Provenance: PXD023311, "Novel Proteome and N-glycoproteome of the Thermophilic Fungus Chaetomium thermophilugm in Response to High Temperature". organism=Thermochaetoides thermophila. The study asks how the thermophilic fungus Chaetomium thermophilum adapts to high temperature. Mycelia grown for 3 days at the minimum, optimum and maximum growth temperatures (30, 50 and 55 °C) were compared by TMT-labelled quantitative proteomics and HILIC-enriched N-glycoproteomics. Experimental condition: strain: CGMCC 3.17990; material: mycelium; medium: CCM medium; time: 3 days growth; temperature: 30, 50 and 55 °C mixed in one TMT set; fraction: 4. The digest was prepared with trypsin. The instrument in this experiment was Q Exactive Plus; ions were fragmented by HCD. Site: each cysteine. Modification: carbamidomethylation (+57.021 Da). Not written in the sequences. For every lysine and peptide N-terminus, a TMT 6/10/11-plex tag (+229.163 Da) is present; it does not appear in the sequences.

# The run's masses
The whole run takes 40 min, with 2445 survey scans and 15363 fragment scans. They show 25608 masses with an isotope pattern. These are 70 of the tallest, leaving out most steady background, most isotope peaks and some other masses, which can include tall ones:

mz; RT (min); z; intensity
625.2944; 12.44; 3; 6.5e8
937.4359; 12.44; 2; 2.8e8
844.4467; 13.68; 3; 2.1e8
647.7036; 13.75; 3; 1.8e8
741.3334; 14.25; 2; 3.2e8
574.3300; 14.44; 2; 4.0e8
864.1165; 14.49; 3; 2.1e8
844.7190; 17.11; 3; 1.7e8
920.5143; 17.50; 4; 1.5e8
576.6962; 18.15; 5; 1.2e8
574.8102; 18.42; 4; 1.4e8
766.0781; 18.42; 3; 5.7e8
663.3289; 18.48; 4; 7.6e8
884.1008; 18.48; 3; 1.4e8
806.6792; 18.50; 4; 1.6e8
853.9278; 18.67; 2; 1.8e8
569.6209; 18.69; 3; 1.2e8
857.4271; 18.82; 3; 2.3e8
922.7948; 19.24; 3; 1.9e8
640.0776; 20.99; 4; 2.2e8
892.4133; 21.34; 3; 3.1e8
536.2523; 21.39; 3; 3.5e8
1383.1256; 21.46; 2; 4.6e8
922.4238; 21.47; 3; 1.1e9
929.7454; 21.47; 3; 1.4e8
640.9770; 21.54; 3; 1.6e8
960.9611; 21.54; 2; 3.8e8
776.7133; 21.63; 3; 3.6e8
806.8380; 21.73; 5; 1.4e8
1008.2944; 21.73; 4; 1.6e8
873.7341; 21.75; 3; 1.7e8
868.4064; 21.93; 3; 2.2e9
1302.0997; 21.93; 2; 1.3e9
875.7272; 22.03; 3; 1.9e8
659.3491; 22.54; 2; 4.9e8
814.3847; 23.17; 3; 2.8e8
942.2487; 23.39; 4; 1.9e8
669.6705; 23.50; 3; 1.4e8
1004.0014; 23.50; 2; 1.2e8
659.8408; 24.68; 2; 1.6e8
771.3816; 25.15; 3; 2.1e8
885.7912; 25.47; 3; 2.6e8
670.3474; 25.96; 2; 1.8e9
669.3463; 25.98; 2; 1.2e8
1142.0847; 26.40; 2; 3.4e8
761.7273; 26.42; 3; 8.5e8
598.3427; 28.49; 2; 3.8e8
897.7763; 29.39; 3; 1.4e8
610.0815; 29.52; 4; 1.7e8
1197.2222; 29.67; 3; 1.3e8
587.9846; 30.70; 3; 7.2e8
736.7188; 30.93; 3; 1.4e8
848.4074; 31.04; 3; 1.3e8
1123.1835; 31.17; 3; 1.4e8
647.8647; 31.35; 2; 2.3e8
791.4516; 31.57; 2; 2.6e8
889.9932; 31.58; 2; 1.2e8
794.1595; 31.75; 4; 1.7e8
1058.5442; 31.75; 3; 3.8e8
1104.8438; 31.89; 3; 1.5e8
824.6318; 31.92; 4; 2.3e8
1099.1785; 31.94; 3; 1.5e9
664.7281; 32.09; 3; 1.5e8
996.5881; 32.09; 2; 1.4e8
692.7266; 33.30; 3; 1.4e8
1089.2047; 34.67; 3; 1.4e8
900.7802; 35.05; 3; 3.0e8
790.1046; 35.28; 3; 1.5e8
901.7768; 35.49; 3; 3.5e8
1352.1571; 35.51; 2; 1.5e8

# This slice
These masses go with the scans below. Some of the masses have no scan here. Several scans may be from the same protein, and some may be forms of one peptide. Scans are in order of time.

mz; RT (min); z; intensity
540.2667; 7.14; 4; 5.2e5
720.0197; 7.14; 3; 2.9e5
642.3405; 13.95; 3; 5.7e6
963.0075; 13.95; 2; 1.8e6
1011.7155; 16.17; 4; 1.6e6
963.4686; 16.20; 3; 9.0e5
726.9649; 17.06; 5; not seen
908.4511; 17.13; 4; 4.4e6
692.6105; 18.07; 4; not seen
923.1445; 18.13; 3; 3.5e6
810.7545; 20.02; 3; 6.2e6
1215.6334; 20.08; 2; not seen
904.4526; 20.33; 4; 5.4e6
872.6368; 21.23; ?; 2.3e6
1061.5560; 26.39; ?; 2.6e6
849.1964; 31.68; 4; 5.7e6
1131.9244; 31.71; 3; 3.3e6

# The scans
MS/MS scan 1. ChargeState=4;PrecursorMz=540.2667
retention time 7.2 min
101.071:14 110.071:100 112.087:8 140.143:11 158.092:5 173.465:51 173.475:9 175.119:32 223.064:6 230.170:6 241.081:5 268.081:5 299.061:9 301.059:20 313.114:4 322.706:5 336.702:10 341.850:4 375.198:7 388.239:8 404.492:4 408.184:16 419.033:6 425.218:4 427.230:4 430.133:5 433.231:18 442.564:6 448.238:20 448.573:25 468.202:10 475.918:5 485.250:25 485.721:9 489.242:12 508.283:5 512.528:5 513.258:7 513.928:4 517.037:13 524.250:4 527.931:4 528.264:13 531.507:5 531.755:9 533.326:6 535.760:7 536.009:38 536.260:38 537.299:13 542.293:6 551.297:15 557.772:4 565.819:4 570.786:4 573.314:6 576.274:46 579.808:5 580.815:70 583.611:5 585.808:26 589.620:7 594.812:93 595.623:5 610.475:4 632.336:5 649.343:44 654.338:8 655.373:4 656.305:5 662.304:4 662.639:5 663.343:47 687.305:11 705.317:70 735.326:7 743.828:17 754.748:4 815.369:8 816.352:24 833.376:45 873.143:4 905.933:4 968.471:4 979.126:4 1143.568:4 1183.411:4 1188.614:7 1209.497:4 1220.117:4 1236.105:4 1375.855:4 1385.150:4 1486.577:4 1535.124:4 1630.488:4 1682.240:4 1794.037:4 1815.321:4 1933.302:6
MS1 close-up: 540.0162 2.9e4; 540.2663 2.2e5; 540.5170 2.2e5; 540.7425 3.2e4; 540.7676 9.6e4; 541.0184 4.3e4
Peak labels: 175.119 y1 +R | 375.198 y3 +AE | 489.242 y4 +N | 576.274 y5 +S | 705.317 y6 +E | 833.376 y7 +Q | 485.721 y8^2+ +H | 743.828 y14^2+ | 388.239 b2 +SA | 336.702 b4^2+ +QR | 551.297 b9^2+ | 1188.614 b10 +S | 594.812 b10^2+ | 663.343 b11^2+ +H | 442.564 b11^3+ | 485.250 b12^3+ +Q | 528.264 b13^3+ +E | 158.092 y1-NH3 | 687.305 y6-H2O | 815.369 y7-H2O | 816.352 y7-NH3 | 408.184 y7-H2O^2+ | 655.373 b4-NH3 | 542.293 b9-H2O^2+ | 585.808 b10-H2O^2+ | 654.338 b11-H2O^2+ | 535.760 p-H2O^4+ | 536.009 p-NH3^4+ | 101.071 imm(Q) | 110.071 imm(H) | 112.087 imm(R-NH3) | 230.170 whole tag | 536.260 p-NH3^4+ isotope
Peptide call: SAQRPGTSSSHQESNAER
Confidence in the match: very strong, 99%

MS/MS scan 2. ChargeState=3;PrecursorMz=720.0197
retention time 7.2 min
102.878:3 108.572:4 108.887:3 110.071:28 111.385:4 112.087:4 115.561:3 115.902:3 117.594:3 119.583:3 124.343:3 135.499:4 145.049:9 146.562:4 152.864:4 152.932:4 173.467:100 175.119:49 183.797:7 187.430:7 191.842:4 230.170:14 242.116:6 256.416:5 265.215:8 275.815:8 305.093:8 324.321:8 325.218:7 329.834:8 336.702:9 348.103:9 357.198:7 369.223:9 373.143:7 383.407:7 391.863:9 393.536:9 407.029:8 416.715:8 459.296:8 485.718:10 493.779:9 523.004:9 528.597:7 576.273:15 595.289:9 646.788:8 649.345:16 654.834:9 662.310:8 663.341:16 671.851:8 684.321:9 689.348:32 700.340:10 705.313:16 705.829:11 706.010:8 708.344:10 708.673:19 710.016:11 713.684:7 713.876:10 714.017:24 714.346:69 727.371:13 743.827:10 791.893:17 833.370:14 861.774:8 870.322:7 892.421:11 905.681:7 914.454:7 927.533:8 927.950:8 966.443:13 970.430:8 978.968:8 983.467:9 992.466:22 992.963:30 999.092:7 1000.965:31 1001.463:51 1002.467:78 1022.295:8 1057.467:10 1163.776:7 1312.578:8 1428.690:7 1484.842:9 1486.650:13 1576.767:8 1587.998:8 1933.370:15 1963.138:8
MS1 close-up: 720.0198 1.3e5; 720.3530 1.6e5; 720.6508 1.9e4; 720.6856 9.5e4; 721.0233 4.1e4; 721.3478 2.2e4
Same neutral mass as scan 1, at another charge and at about the same time. The peaks in common include that scan's b4^2+, b11^2+, y1, y5, y6, y7, y8^2+ and y14^2+.
Peak labels: 175.119 y1 +R | 576.273 y5 | 705.313 y6 +E | 833.370 y7 +Q | 970.430 y8 +H | 485.718 y8^2+ | 1057.467 y9 +S | 1486.650 y14 | 743.827 y14^2+ | 336.702 b4^2+ | 927.533 b7 +PGT | 663.341 b11^2+ | 727.371 b12^2+ +Q | 791.893 b13^2+ +E | 892.421 b15^2+ +SN | 927.950 b16^2+ +A | 992.466 b17^2+ +E | 654.834 b11-NH3^2+ | 983.467 b17-H2O^2+ | 714.017 p-H2O^3+ | 714.346 p-NH3^3+ | 110.071 imm(H) | 112.087 imm(R-NH3) | 230.170 whole tag | 992.963 b17^2+ isotope
Peptide call: SAQRPGTSSSHQESNAER
Confidence in the match: very strong, 99%

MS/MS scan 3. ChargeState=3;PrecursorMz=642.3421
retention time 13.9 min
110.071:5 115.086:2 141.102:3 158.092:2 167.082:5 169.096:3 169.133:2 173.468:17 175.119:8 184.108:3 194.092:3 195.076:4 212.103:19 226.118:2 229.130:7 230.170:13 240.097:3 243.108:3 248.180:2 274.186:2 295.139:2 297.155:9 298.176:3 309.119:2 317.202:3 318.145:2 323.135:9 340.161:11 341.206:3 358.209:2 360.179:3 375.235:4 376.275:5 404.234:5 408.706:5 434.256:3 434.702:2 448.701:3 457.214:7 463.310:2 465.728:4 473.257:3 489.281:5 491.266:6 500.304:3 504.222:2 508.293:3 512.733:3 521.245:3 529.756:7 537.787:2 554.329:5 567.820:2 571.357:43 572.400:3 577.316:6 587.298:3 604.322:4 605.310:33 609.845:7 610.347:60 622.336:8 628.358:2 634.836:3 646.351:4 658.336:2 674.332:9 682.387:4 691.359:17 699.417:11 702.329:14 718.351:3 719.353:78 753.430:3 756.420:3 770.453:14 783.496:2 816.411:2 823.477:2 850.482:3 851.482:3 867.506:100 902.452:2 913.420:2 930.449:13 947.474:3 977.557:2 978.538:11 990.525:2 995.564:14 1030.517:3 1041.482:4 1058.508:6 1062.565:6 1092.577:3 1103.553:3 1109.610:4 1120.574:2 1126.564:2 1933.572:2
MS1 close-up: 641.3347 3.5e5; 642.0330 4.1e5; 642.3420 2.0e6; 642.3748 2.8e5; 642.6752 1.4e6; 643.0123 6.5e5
Peak labels: 175.119 y1 +R | 274.186 y2 +V | 375.235 y3 +T | 571.357 y5 +PV | 699.417 y6 +Q | 770.453 y7 +A | 867.506 y8 +P | 434.256 y8^2+ | 995.564 y9 +Q | 1109.610 y10 +N | 317.202 b1 +S | 404.234 b2 +S | 491.266 b3 +S | 605.310 b4 +N | 719.353 b5 +N | 816.411 b6 +P | 930.449 b7 +N | 1058.508 b8 +Q | 158.092 y1-NH3 | 358.209 y3-NH3 | 554.329 y5-NH3 | 682.387 y6-NH3 | 341.206 y6-H2O^2+ | 753.430 y7-NH3 | 850.482 y8-NH3 | 977.557 y9-H2O | 978.538 y9-NH3 | 489.281 y9-H2O^2+ | 1092.577 y10-NH3 | 473.257 b3-H2O | 587.298 b4-H2O | 702.329 b5-NH3 | 913.420 b7-NH3 | 1041.482 b8-NH3 | 577.316 a4 | 691.359 a5 | 902.452 a7 | 1030.517 a8 | 141.102 int(PA-CO) | 169.096 int(PA) | 184.108 int(NP-CO) | 212.103 int(NP) | 226.118 int(QP) | 243.108 int(NQ) | 297.155 int(QPA) | 298.176 int(PVT) | 340.161 int(PNQ) | 230.170 whole tag | 851.482 y8-NH3 isotope
Peptide call: SSSNNPNQPAQPVTVR
Confidence in the match: very strong, 99%

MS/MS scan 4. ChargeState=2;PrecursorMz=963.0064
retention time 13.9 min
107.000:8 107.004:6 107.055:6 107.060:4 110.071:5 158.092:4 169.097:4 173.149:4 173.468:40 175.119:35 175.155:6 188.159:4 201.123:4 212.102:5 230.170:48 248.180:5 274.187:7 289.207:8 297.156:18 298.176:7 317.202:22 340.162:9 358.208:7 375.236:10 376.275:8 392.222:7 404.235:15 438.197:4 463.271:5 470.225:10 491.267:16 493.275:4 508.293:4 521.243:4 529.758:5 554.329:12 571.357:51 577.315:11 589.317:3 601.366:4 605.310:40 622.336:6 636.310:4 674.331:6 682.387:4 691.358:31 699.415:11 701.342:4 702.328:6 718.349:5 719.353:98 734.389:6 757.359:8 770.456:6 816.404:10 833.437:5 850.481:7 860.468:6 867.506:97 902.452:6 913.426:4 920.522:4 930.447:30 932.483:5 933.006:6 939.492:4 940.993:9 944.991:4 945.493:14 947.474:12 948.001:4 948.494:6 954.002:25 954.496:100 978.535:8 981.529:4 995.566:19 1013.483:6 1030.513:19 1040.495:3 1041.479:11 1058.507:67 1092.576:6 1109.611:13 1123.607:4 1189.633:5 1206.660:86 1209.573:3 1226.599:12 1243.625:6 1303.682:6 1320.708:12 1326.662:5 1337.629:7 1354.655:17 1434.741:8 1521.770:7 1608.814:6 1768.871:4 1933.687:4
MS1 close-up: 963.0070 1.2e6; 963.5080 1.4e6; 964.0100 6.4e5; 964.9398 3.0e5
Same neutral mass as scan 3, at another charge and at about the same time. Shared peaks include scan 3's y2, y3, y5, y6, y7, y8, y9 and y10.
Peak labels: 175.119 y1 +R | 274.187 y2 +V | 375.236 y3 +T | 571.357 y5 +PV | 699.415 y6 +Q | 770.456 y7 +A | 867.506 y8 +P | 995.566 y9 +Q | 1109.611 y10 +N | 1206.660 y11 +P | 1320.708 y12 +N | 1434.741 y13 +N | 1521.770 y14 +S | 1608.814 y15 +S | 317.202 b1 +S | 404.235 b2 +S | 491.267 b3 +S | 605.310 b4 +N | 719.353 b5 +N | 816.404 b6 +P | 930.447 b7 +N | 1058.507 b8 +Q | 1226.599 b10 +PA | 1354.655 b11 +Q | 158.092 y1-NH3 | 358.208 y3-NH3 | 554.329 y5-NH3 | 682.387 y6-NH3 | 850.481 y8-NH3 | 978.535 y9-NH3 | 1092.576 y10-NH3 | 1189.633 y11-NH3 | 1303.682 y12-NH3 | 701.342 b5-H2O | 702.328 b5-NH3 | 913.426 b7-NH3 | 1040.495 b8-H2O | 1041.479 b8-NH3 | 1209.573 b10-NH3 | 1337.629 b11-NH3 | 289.207 a1 | 463.271 a3 | 577.315 a4 | 691.358 a5 | 902.452 a7 | 1030.513 a8 | 1326.662 a11 | 954.002 p-H2O^2+ | 954.496 p-NH3^2+ | 169.097 int(PA) | 201.123 int(VT) | 212.102 int(NP) | 297.156 int(QPA) | 298.176 int(PVT) | 340.162 int(PNQ) | 493.275 int(PAQPV) | 636.310 int(PNQPAQ) | 230.170 whole tag
Peptide call: SSSNNPNQPAQPVTVR
Confidence in the match: very strong, 99%

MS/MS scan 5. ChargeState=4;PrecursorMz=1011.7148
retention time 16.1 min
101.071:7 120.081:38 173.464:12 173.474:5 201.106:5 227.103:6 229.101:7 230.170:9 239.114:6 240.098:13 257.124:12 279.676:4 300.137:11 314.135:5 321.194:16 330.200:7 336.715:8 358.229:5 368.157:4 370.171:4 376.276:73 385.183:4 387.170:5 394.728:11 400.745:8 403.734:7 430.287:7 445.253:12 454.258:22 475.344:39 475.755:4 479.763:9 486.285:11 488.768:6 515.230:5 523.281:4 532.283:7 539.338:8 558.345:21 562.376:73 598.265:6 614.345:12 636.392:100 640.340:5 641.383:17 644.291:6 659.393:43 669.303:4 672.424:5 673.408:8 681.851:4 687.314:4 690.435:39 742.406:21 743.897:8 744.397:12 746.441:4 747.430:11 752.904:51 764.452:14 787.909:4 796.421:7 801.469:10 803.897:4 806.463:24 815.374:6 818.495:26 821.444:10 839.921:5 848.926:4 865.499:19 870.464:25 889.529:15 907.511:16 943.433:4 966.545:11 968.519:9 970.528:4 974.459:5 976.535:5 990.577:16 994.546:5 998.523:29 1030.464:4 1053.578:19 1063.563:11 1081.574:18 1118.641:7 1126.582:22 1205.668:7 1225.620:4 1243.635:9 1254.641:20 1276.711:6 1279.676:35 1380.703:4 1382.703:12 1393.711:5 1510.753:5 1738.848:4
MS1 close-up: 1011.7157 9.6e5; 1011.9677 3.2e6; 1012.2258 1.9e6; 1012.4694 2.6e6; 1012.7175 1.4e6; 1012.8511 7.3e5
Peak labels: 358.229 b1 +Q | 486.285 b2 +Q | 614.345 b3 +Q | 742.406 b4 +Q | 870.464 b5 +Q | 998.523 b6 +Q | 1126.582 b7 +Q | 1254.641 b8 +Q | 1382.703 b9 +Q | 970.528 a6 | 101.071 imm(Q) | 230.170 whole tag
Peptide call: QQQQQQQQQHQHQHQHQQNSSSSSSNSSRSSSI
Confidence in the match: strong, 90%

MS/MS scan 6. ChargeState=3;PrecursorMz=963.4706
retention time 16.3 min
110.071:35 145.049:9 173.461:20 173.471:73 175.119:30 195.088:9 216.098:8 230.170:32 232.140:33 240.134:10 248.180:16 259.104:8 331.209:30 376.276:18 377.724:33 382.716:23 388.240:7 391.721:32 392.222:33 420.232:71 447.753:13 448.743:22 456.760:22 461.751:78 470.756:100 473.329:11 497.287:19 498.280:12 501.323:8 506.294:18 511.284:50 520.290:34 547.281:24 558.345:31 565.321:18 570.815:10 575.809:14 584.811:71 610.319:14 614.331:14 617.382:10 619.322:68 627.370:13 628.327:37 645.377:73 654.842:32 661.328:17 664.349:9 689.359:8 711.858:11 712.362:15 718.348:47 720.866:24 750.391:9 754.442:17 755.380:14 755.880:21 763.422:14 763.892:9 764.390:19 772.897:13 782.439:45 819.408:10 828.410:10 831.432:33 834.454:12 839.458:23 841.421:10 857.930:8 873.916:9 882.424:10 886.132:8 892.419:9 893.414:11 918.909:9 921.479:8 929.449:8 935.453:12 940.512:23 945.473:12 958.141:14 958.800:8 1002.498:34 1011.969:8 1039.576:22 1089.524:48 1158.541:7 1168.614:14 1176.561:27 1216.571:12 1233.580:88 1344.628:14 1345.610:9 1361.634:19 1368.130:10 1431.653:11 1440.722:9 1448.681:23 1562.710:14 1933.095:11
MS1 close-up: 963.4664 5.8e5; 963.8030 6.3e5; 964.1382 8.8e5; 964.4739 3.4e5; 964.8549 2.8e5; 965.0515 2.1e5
Peak labels: 175.119 y1 +R | 232.140 y2 +G | 331.209 y3 +V | 547.281 y5 +SE | 661.328 y6 +N | 718.348 y7 +G | 831.432 y8 +L | 945.473 y9 +N | 1002.498 y10 +G | 1089.524 y11 +S | 1176.561 y12 +S | 1233.580 y13 +G | 1361.634 y14 +Q | 1448.681 y15 +S | 1562.710 y16 +N | 388.240 b2 +GT | 501.323 b3 +L | 558.345 b4 +G | 645.377 b5 +S | 782.439 b6 +H | 391.721 b6^2+ | 839.458 b7 +G | 420.232 b7^2+ | 940.512 b8 +T | 470.756 b8^2+ | 1039.576 b9 +V | 520.290 b9^2+ | 1168.614 b10 +E | 584.811 b10^2+ | 628.327 b11^2+ +S | 1440.722 b13 +AN | 720.866 b13^2+ | 764.390 b14^2+ +S | 828.410 b15^2+ +Q | 1158.541 y12-H2O | 1431.653 y15-NH3 | 627.370 b5-H2O | 382.716 b6-H2O^2+ | 461.751 b8-H2O^2+ | 511.284 b9-H2O^2+ | 575.809 b10-H2O^2+ | 619.322 b11-H2O^2+ | 654.842 b12-H2O^2+ | 711.858 b13-H2O^2+ | 712.362 b13-NH3^2+ | 755.380 b14-H2O^2+ | 819.408 b15-H2O^2+ | 473.329 a3 | 617.382 a5 | 754.442 a6 | 195.088 int(HG) | 216.098 int(SQ) | 259.104 int(SGN) | 110.071 imm(H) | 230.170 whole tag | 755.880 b14-H2O^2+ isotope
Peptide call: GTLGSHGTVESANSQGSSGNLGNSEVGR
Confidence in the match: very strong, 99%

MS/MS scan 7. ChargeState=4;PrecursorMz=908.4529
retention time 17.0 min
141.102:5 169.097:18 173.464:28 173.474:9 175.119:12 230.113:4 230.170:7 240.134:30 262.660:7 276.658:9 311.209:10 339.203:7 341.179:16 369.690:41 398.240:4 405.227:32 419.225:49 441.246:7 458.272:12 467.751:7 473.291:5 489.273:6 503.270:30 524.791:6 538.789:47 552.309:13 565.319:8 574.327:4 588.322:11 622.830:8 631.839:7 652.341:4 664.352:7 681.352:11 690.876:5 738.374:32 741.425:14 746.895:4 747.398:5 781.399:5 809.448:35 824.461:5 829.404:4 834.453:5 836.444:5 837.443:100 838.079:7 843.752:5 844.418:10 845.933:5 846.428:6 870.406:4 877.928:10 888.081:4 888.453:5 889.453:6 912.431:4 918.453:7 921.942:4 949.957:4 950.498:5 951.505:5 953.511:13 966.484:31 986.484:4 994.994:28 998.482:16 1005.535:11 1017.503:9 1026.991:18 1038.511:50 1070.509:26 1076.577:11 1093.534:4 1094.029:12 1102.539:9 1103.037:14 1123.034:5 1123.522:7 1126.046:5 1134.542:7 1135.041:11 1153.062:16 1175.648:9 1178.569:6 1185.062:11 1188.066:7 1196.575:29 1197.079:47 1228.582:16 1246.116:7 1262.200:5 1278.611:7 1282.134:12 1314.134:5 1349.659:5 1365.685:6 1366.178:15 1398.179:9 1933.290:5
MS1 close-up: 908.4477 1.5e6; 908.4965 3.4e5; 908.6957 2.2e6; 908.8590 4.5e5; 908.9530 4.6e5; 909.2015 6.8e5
Peak labels: 175.119 y1 +R | 458.272 y4 +PVS | 741.425 y7 +PSV | 888.453 y8 +M[+15.9949] | 1017.503 y9 +E | 877.928 y17^2+ | 949.957 y19^2+ +GS | 998.482 y20^2+ +P | 1026.991 y21^2+ +G | 1070.509 y22^2+ +S | 1134.542 y23^2+ +Q | 1185.062 y24^2+ +T | 1228.582 y25^2+ +S | 552.309 b3 +QGH | 276.658 b3^2+ | 681.352 b4 +E | 341.179 b4^2+ | 738.374 b5 +G | 369.690 b5^2+ | 837.443 b6 +V | 419.225 b6^2+ | 467.751 b7^2+ +P | 1005.535 b8 +A | 503.270 b8^2+ | 1076.577 b9 +A | 538.789 b9^2+ | 1175.648 b10 +V | 588.322 b10^2+ | 631.839 b11^2+ +S | 441.246 y4-NH3 | 824.461 y8-CH4SO | 953.511 y9-CH4SO | 845.933 y17-CH4SO^2+ | 912.431 y18-H2O^2+ | 966.484 y20-CH4SO^2+ | 994.994 y21-CH4SO^2+ | 1038.511 y22-CH4SO^2+ | 1102.539 y23-CH4SO^2+ | 1153.062 y24-CH4SO^2+ | 1196.575 y25-CH4SO^2+ | 622.830 b11-H2O^2+ | 781.399 b14-NH3^2+ | 809.448 a6 | 141.102 int(PA-CO) | 169.097 int(PA) | 230.113 int(TQ) | 240.134 int(PAA) | 339.203 int(VPAA) | 230.170 whole tag | 846.428 y17-CH4SO^2+ isotope | 1103.037 y23-CH4SO^2+ isotope | 1135.041 y23^2+ isotope | 1197.079 y25-CH4SO^2+ isotope
Peptide call: QGHEGVPAAVSTQSGPGSGAGRPSPDEM[+15.9949]PSVPVSR
Confidence in the match: very strong, 99%

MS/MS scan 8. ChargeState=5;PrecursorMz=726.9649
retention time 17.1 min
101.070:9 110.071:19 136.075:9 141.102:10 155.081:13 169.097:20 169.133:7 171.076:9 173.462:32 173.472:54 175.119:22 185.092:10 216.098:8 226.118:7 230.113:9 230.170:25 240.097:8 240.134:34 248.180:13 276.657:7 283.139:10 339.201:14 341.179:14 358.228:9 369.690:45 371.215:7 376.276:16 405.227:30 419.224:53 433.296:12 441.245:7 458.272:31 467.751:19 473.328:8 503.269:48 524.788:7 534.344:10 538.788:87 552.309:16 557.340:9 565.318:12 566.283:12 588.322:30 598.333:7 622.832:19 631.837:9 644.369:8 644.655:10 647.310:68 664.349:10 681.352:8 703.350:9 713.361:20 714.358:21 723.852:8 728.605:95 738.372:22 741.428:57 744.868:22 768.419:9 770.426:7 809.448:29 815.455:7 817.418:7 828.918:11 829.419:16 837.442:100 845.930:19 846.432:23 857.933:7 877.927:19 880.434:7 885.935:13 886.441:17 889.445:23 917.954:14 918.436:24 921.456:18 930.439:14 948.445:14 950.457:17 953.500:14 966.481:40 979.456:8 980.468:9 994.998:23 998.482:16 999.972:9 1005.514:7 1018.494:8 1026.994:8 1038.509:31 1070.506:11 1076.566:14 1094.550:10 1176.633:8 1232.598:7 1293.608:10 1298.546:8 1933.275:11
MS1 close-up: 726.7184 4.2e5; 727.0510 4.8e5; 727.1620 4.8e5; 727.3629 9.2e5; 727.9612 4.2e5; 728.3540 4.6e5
Same neutral mass as scan 7, in a different charge state and at about the same time. Shared peaks include that scan's b11^2+, y1, y4, y7, y17^2+, y20^2+, y21^2+ and y22^2+.
Peak labels: 175.119 y1 +R | 458.272 y4 +PVS | 557.340 y5 +V | 644.369 y6 +S | 741.428 y7 +P | 371.215 y7^2+ | 877.927 y17^2+ | 998.482 y20^2+ +PGS | 1026.994 y21^2+ +G | 1070.506 y22^2+ +S | 358.228 b1 +Q | 552.309 b3 +GH | 276.657 b3^2+ | 681.352 b4 +E | 341.179 b4^2+ | 738.372 b5 +G | 369.690 b5^2+ | 837.442 b6 +V | 419.224 b6^2+ | 467.751 b7^2+ +P | 503.269 b8^2+ +A | 1076.566 b9 +A | 538.788 b9^2+ | 588.322 b10^2+ +V | 631.837 b11^2+ +S | 441.245 y4-NH3 | 953.500 y9-CH4SO | 845.930 y17-CH4SO^2+ | 966.481 y20-CH4SO^2+ | 994.998 y21-CH4SO^2+ | 1038.509 y22-CH4SO^2+ | 622.832 b11-H2O^2+ | 857.933 b16-H2O^2+ | 886.441 b17-H2O^2+ | 809.448 a6 | 141.102 int(PA-CO) | 155.081 int(GP) | 169.097 int(PA) | 185.092 int(PS) | 216.098 int(QS) | 230.113 int(TQ) | 240.134 int(PAA) | 339.201 int(VPAA) | 101.070 imm(Q) | 110.071 imm(H) | 230.170 whole tag | 846.432 y17-CH4SO^2+ isotope
Peptide call: QGHEGVPAAVSTQSGPGSGAGRPSPDEM[+15.9949]PSVPVSR
Confidence in the match: very strong, 99%

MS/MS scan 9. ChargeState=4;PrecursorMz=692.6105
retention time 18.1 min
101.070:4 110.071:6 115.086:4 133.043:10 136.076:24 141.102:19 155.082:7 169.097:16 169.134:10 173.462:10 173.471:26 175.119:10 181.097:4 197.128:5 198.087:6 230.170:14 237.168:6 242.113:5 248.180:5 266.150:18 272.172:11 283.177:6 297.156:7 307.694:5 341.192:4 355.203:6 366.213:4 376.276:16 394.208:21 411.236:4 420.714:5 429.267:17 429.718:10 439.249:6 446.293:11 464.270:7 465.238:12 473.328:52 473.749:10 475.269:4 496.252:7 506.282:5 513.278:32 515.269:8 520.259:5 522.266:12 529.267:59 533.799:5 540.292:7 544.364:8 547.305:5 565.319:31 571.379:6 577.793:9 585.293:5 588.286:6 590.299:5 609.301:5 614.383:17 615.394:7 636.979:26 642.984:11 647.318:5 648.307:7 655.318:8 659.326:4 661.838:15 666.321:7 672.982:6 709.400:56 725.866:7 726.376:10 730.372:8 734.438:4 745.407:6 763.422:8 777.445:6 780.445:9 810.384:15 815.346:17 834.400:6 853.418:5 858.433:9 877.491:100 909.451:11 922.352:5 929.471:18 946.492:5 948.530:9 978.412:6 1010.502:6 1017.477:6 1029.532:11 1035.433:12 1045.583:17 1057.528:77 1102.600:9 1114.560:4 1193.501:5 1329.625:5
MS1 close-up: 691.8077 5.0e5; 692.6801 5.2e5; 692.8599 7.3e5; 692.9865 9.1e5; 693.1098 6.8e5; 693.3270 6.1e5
Peak labels: 175.119 y1 +R | 272.172 y2 +P | 513.278 y5 +PSG | 709.400 y7 +PV | 355.203 y7^2+ | 877.491 y9 +PA | 439.249 y9^2+ | 948.530 y10 +A | 1045.583 y11 +P | 1102.600 y12 +G | 506.282 b2 +FE | 730.372 b4 +HS | 858.433 b5 +Q | 429.718 b5^2+ | 929.471 b6 +A | 465.238 b6^2+ | 1057.528 b7 +Q | 529.267 b7^2+ | 577.793 b8^2+ +P | 661.838 b10^2+ +PA | 725.866 b11^2+ +Q | 496.252 y5-NH3 | 946.492 y20-H2O^2+ | 420.714 b5-H2O^2+ | 520.259 b7-H2O^2+ | 853.418 b14-NH3^2+ | 1029.532 a7 | 141.102 int(PA-CO) | 155.082 int(GP) | 169.097 int(PA) | 169.134 int(PV-CO) | 197.128 int(PV) | 242.113 int(SGP) | 266.150 int(PPA) | 297.156 int(AQP) | 394.208 int(AQPP) | 522.266 int(PPAQQ) | 609.301 int(PPAQQS) | 101.070 imm(Q) | 110.071 imm(H) | 230.170 whole tag
Peptide call: FEHSQAQPPAQQSGPAPAPVPSGPR
Confidence in the match: very strong, 99%

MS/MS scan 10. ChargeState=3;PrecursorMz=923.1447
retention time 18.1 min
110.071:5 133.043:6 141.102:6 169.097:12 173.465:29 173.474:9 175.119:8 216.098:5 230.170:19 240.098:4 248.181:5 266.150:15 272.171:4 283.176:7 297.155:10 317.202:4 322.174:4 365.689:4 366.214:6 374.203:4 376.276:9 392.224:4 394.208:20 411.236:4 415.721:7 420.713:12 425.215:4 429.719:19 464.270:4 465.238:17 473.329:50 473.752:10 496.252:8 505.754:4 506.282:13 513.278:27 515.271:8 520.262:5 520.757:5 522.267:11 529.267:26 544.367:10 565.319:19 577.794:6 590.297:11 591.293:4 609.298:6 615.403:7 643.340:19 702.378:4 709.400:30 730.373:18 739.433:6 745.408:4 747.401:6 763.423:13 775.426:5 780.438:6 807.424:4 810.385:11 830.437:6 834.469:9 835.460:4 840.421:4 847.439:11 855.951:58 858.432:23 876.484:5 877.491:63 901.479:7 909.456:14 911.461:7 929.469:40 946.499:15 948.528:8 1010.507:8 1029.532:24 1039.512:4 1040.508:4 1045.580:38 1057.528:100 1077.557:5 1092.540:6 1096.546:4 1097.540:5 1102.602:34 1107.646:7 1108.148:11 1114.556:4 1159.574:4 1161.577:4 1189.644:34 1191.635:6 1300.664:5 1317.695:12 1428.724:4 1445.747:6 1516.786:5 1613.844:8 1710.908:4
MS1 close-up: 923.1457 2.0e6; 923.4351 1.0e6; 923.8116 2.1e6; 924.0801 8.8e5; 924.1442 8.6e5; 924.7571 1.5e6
Same neutral mass as scan 9, at another charge and at about the same time. The peaks in common include scan 9's y1, y2, y5, y7, y9, y10, y11 and y12.
Peak labels: 175.119 y1 +R | 272.171 y2 +P | 513.278 y5 +PSG | 709.400 y7 +PV | 780.438 y8 +A | 877.491 y9 +P | 948.528 y10 +A | 1045.580 y11 +P | 1102.602 y12 +G | 1189.644 y13 +S | 1317.695 y14 +Q | 1445.747 y15 +Q | 1516.786 y16 +A | 1613.844 y17 +P | 807.424 y17^2+ | 1710.908 y18 +P | 855.951 y18^2+ | 506.282 b2 +FE | 643.340 b3 +H | 322.174 b3^2+ | 730.373 b4 +S | 365.689 b4^2+ | 858.432 b5 +Q | 429.719 b5^2+ | 929.469 b6 +A | 465.238 b6^2+ | 1057.528 b7 +Q | 529.267 b7^2+ | 577.794 b8^2+ +P | 496.252 y5-NH3 | 1300.664 y14-NH3 | 1428.724 y15-NH3 | 847.439 y18-NH3^2+ | 946.499 y20-H2O^2+ | 840.421 b5-H2O | 420.713 b5-H2O^2+ | 911.461 b6-H2O | 1039.512 b7-H2O | 1040.508 b7-NH3 | 520.262 b7-H2O^2+ | 520.757 b7-NH3^2+ | 702.378 a4 | 830.437 a5 | 901.479 a6 | 1029.532 a7 | 141.102 int(PA-CO) | 169.097 int(PA) | 216.098 int(SQ) | 266.150 int(PPA) | 297.155 int(AQP) | 394.208 int(AQPP) | 425.215 int(QAQP) | 522.267 int(PPAQQ) | 609.298 int(PPAQQS) | 110.071 imm(H) | 230.170 whole tag
Peptide call: FEHSQAQPPAQQSGPAPAPVPSGPR
Confidence in the match: very strong, 99%

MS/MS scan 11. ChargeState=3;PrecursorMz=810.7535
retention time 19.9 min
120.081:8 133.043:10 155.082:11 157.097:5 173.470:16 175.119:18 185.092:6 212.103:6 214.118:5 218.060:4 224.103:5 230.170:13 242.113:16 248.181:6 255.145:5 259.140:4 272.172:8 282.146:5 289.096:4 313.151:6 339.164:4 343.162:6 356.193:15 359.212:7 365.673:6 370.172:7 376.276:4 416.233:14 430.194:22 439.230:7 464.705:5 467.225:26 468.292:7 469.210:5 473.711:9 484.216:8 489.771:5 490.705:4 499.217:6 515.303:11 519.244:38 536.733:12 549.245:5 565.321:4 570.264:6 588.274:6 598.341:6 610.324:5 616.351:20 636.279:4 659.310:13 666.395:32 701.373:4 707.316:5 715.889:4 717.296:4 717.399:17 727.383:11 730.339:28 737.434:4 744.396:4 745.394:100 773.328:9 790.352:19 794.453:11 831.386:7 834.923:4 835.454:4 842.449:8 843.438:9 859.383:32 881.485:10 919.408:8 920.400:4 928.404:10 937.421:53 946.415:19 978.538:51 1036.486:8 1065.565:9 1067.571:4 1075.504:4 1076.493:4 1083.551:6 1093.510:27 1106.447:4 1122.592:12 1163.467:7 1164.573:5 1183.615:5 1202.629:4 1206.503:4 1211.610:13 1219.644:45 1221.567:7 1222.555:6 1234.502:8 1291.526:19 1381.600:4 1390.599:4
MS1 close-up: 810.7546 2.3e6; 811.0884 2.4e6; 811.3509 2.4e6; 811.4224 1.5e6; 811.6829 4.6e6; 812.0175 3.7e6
Peak labels: 175.119 y1 +R | 272.172 y2 +P | 468.292 y4 +PV | 666.395 y6 +PT | 737.434 y7 +A | 794.453 y8 +G | 881.485 y9 +S | 978.538 y10 +P | 489.771 y10^2+ | 1065.565 y11 +S | 1122.592 y12 +G | 1219.644 y13 +P | 610.324 y13^2+ | 843.438 y18^2+ | 416.233 b2 +AD | 515.303 b3 +V | 616.351 b4 +T | 745.394 b5 +E | 842.449 b6 +P | 1083.551 b9 +PSG | 1211.610 b10 +Q | 255.145 y2-NH3 | 834.923 y18-NH3^2+ | 598.341 b4-H2O | 727.383 b5-H2O | 717.399 a5 | 1183.615 a10 | 224.103 int(PSG-H2O) | 242.113 int(PSG) | 282.146 int(PPS) | 313.151 int(PSGA) | 339.164 int(PPSG) | 370.172 int(PSGQ) | 467.225 int(PPSGQ) | 230.170 whole tag
Peptide call: ADVTEPPSGQPGSPSGAPTPVPR
Confidence in the match: very strong, 99%

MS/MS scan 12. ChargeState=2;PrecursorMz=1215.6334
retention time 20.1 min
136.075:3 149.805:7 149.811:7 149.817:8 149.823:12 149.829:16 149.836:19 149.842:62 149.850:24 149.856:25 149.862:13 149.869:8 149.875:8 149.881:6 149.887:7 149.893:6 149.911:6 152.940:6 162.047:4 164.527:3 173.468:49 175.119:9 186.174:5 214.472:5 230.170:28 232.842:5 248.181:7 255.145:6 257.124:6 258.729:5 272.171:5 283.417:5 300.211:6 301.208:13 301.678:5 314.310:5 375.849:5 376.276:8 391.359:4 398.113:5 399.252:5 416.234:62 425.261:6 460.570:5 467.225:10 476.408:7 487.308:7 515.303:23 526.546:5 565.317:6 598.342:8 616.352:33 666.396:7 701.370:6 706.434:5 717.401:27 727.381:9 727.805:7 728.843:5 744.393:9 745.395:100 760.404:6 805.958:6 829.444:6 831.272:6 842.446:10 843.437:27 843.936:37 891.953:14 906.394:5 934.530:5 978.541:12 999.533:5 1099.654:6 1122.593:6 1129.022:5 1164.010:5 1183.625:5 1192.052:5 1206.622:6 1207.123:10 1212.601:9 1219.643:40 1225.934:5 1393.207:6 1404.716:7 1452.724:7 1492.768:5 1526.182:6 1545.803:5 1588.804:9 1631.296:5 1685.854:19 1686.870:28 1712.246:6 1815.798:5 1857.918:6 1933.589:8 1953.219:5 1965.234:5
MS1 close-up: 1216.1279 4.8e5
The same neutral mass as scan 11, in a different charge state and at about the same time. Recurring here: that scan's b6, y1, y2, y6, y10, y12, y13 and y18^2+.
Peak labels: 175.119 y1 +R | 272.171 y2 +P | 666.396 y6 | 978.541 y10 | 1122.593 y12 +GS | 1219.643 y13 +P | 1404.716 y15 +GQ | 1588.804 y17 +PS | 1685.854 y18 +P | 843.437 y18^2+ | 301.208 b1 +A | 416.234 b2 +D | 515.303 b3 +V | 616.352 b4 +T | 745.395 b5 +E | 842.446 b6 +P | 1452.724 b13 | 255.145 y2-NH3 | 598.342 b4-H2O | 727.381 b5-H2O | 487.308 a3 | 717.401 a5 | 1206.622 p-H2O^2+ | 1207.123 p-NH3^2+ | 467.225 int(PPSGQ) | 230.170 whole tag | 843.936 y18^2+ isotope | 1686.870 y18 isotope
Peptide call: ADVTEPPSGQPGSPSGAPTPVPR
Confidence in the match: very strong, 99%

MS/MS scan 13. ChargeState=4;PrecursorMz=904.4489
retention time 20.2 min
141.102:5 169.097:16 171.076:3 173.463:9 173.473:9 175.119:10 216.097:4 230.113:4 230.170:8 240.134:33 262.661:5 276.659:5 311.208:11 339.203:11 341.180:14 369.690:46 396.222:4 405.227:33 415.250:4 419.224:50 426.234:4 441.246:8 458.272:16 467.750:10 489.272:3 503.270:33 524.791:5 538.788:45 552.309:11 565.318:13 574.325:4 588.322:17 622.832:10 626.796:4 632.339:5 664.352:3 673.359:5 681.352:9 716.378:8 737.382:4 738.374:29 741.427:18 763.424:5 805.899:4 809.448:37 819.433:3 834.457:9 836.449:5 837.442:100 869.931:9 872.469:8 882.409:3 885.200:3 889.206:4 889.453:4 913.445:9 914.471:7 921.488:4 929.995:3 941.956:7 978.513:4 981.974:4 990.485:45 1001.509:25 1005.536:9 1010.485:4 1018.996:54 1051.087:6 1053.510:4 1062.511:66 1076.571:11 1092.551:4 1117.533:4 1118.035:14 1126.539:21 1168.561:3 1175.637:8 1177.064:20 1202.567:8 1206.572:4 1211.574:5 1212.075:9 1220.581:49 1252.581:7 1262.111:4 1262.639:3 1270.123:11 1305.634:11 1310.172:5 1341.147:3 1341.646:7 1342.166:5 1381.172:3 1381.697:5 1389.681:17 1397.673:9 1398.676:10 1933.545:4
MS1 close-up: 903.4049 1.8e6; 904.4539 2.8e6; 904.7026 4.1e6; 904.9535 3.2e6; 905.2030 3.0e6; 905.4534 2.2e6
Against scan 7, the neutral mass is about 16.02 Da lighter. Recurring here: that scan's b8^2+, b9, b9^2+, b10, b10^2+, y1, y4 and y7. Moved by the same mass, divided by the ion's charge: that scan's y9 to 1001.509, y17^2+ to 869.931, y19^2+ to 941.956, y20^2+ to 990.485, y21^2+ to 1018.996.
Peak labels: 175.119 y1 +R | 458.272 y4 +PVS | 741.427 y7 +PSV | 872.469 y8 +M | 1001.509 y9 +E | 1397.673 y13 | 805.899 y15^2+ +GR | 869.931 y17^2+ +GA | 913.445 y18^2+ +S | 941.956 y19^2+ +G | 990.485 y20^2+ +P | 1018.996 y21^2+ +G | 1062.511 y22^2+ +S | 1126.539 y23^2+ +Q | 1177.064 y24^2+ +T | 1220.581 y25^2+ +S | 1270.123 y26^2+ +V | 1305.634 y27^2+ +A | 1341.147 y28^2+ +A | 1389.681 y29^2+ +P | 415.250 b2 +QG | 552.309 b3 +H | 276.659 b3^2+ | 681.352 b4 +E | 341.180 b4^2+ | 738.374 b5 +G | 369.690 b5^2+ | 837.442 b6 +V | 419.224 b6^2+ | 467.750 b7^2+ +P | 1005.536 b8 +A | 503.270 b8^2+ | 1076.571 b9 +A | 538.788 b9^2+ | 1175.637 b10 +V | 588.322 b10^2+ | 441.246 y4-NH3 | 981.974 y20-NH3^2+ | 1010.485 y21-NH3^2+ | 1053.510 y22-H2O^2+ | 1117.533 y23-H2O^2+ | 1118.035 y23-NH3^2+ | 1168.561 y24-NH3^2+ | 1211.574 y25-H2O^2+ | 1212.075 y25-NH3^2+ | 1381.172 y29-NH3^2+ | 819.433 b6-H2O | 622.832 b11-H2O^2+ | 673.359 b12-H2O^2+ | 737.382 b13-H2O^2+ | 809.448 a6 | 141.102 int(PA-CO) | 169.097 int(PA) | 216.097 int(QS) | 230.113 int(TQ) | 240.134 int(PAA) | 339.203 int(VPAA) | 426.234 int(PAAVS) | 230.170 whole tag | 1341.646 y28^2+ isotope | 1398.676 y13 isotope
Peptide call: QGHEGVPAAVSTQSGPGSGAGRPSPDEMPSVPVSR
Confidence in the match: very strong, 98%

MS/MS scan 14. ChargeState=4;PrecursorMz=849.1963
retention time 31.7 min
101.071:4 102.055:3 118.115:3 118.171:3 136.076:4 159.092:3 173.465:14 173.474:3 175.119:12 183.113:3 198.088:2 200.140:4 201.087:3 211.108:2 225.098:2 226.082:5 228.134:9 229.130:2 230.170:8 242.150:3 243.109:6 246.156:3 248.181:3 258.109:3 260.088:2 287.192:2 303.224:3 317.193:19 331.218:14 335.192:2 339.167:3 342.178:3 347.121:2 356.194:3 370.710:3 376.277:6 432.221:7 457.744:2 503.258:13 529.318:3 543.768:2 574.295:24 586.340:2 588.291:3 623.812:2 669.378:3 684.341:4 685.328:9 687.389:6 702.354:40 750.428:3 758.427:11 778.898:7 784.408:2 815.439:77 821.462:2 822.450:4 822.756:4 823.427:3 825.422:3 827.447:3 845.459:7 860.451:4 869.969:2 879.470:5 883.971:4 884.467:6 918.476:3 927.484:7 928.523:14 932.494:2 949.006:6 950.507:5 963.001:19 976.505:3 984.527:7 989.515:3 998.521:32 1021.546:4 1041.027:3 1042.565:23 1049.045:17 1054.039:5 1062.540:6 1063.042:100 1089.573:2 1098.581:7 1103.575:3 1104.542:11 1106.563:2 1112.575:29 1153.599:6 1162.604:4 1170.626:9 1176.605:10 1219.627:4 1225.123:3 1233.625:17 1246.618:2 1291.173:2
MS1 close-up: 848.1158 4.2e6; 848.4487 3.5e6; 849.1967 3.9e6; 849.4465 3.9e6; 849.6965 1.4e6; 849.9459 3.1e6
Peak labels: 175.119 y1 +R | 246.156 y2 +A | 317.193 y3 +A | 432.221 y4 +D | 503.258 y5 +A | 574.295 y6 +A | 702.354 y7 +Q | 815.439 y8 +I | 928.523 y9 +I | 1042.565 y10 +N | 1170.626 y11 +Q | 331.218 b1 +T | 529.318 b3 +PT | 586.340 b4 +G | 687.389 b5 +T | 758.427 b6 +A | 845.459 b7 +S | 932.494 b8 +S | 989.515 b9 +G | 1104.542 b10 +D | 1246.618 b12 +AA | 778.898 b15^2+ +GPR | 883.971 b17^2+ +PL | 927.484 b18^2+ +S | 963.001 b19^2+ +A | 998.521 b20^2+ +A | 1063.042 b21^2+ +E | 1112.575 b22^2+ +V | 1176.605 b23^2+ +Q | 1233.625 b24^2+ +N | 229.130 y2-NH3 | 684.341 y7-H2O | 685.328 y7-NH3 | 1153.599 y11-NH3 | 669.378 b5-H2O | 827.447 b7-H2O | 918.476 b18-H2O^2+ | 1054.039 b21-H2O^2+ | 1103.575 b22-H2O^2+ | 1225.123 b24-NH3^2+ | 303.224 a1 | 200.140 int(VQ-CO) | 201.087 int(AE) | 228.134 int(VQ) | 242.150 int(IQ) | 243.109 int(QN) | 258.109 int(DAA) | 260.088 int(SGD) | 342.178 int(VQN) | 347.121 int(SSGD) | 356.194 int(QNI) | 101.071 imm(Q) | 102.055 imm(E) | 230.170 whole tag | 884.467 b17^2+ isotope
Peptide call: TPTGTASSGDAAGPRPLSAAEVQNIIQAADAAR
Confidence in the match: very strong, 99%

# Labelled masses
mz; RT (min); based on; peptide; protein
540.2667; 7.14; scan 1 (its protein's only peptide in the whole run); SAQRPGTSSSHQESNAER; Exocyst complex component Sec8 (G0SE01) (rests on one peptide)
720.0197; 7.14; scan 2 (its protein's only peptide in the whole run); SAQRPGTSSSHQESNAER; Exocyst complex component Sec8 (G0SE01) (rests on one peptide)
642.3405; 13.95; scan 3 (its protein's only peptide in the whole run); SSSNNPNQPAQPVTVR; Peroxisomal ATPase PEX6 (G0SCN5) (rests on one peptide)
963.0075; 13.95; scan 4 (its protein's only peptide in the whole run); SSSNNPNQPAQPVTVR; Peroxisomal ATPase PEX6 (G0SCN5) (rests on one peptide)
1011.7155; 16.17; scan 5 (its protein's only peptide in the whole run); QQQQQQQQQHQHQHQHQQNSSSSSSNSSRSSSI; Putative forkhead transcription factor (G0S4R2) (rests on one peptide)
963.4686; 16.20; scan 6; GTLGSHGTVESANSQGSSGNLGNSEVGR; Ubiquitin-like domain-containing protein (G0SGZ2)
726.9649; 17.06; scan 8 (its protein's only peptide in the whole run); QGHEGVPAAVSTQSGPGSGAGRPSPDEM[+15.9949]PSVPVSR; Putative ER to golgi transport protein (G0S2F3) (rests on one peptide)
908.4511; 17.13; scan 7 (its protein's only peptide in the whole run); QGHEGVPAAVSTQSGPGSGAGRPSPDEM[+15.9949]PSVPVSR; Putative ER to golgi transport protein (G0S2F3) (rests on one peptide)
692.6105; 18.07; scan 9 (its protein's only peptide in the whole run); FEHSQAQPPAQQSGPAPAPVPSGPR; Putative sequence-specific DNA binding protein (G0S5C1) (rests on one peptide)
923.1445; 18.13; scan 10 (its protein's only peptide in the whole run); FEHSQAQPPAQQSGPAPAPVPSGPR; Putative sequence-specific DNA binding protein (G0S5C1) (rests on one peptide)
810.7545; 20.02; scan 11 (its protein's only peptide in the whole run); ADVTEPPSGQPGSPSGAPTPVPR; 2-dehydropantoate 2-reductase-like protein (G0S190) (rests on one peptide)
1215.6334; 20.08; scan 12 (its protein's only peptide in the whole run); ADVTEPPSGQPGSPSGAPTPVPR; 2-dehydropantoate 2-reductase-like protein (G0S190) (rests on one peptide)
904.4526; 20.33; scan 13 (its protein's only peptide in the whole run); QGHEGVPAAVSTQSGPGSGAGRPSPDEMPSVPVSR; Putative ER to golgi transport protein (G0S2F3) (rests on one peptide)
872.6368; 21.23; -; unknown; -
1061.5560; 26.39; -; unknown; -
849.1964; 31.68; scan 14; TPTGTASSGDAAGPRPLSAAEVQNIIQAADAAR; Ubiquitin-like domain-containing protein (G0SGZ2)
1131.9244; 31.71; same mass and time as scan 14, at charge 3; TPTGTASSGDAAGPRPLSAAEVQNIIQAADAAR; Ubiquitin-like domain-containing protein (G0SGZ2)

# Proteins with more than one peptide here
- Scans 6 and 14: 2 peptides of Ubiquitin-like domain-containing protein (CTHT_0068080, G0SGZ2, Chaetomium thermophilum). These scans cover residues 220-247 and 290-322 of its 795 residues.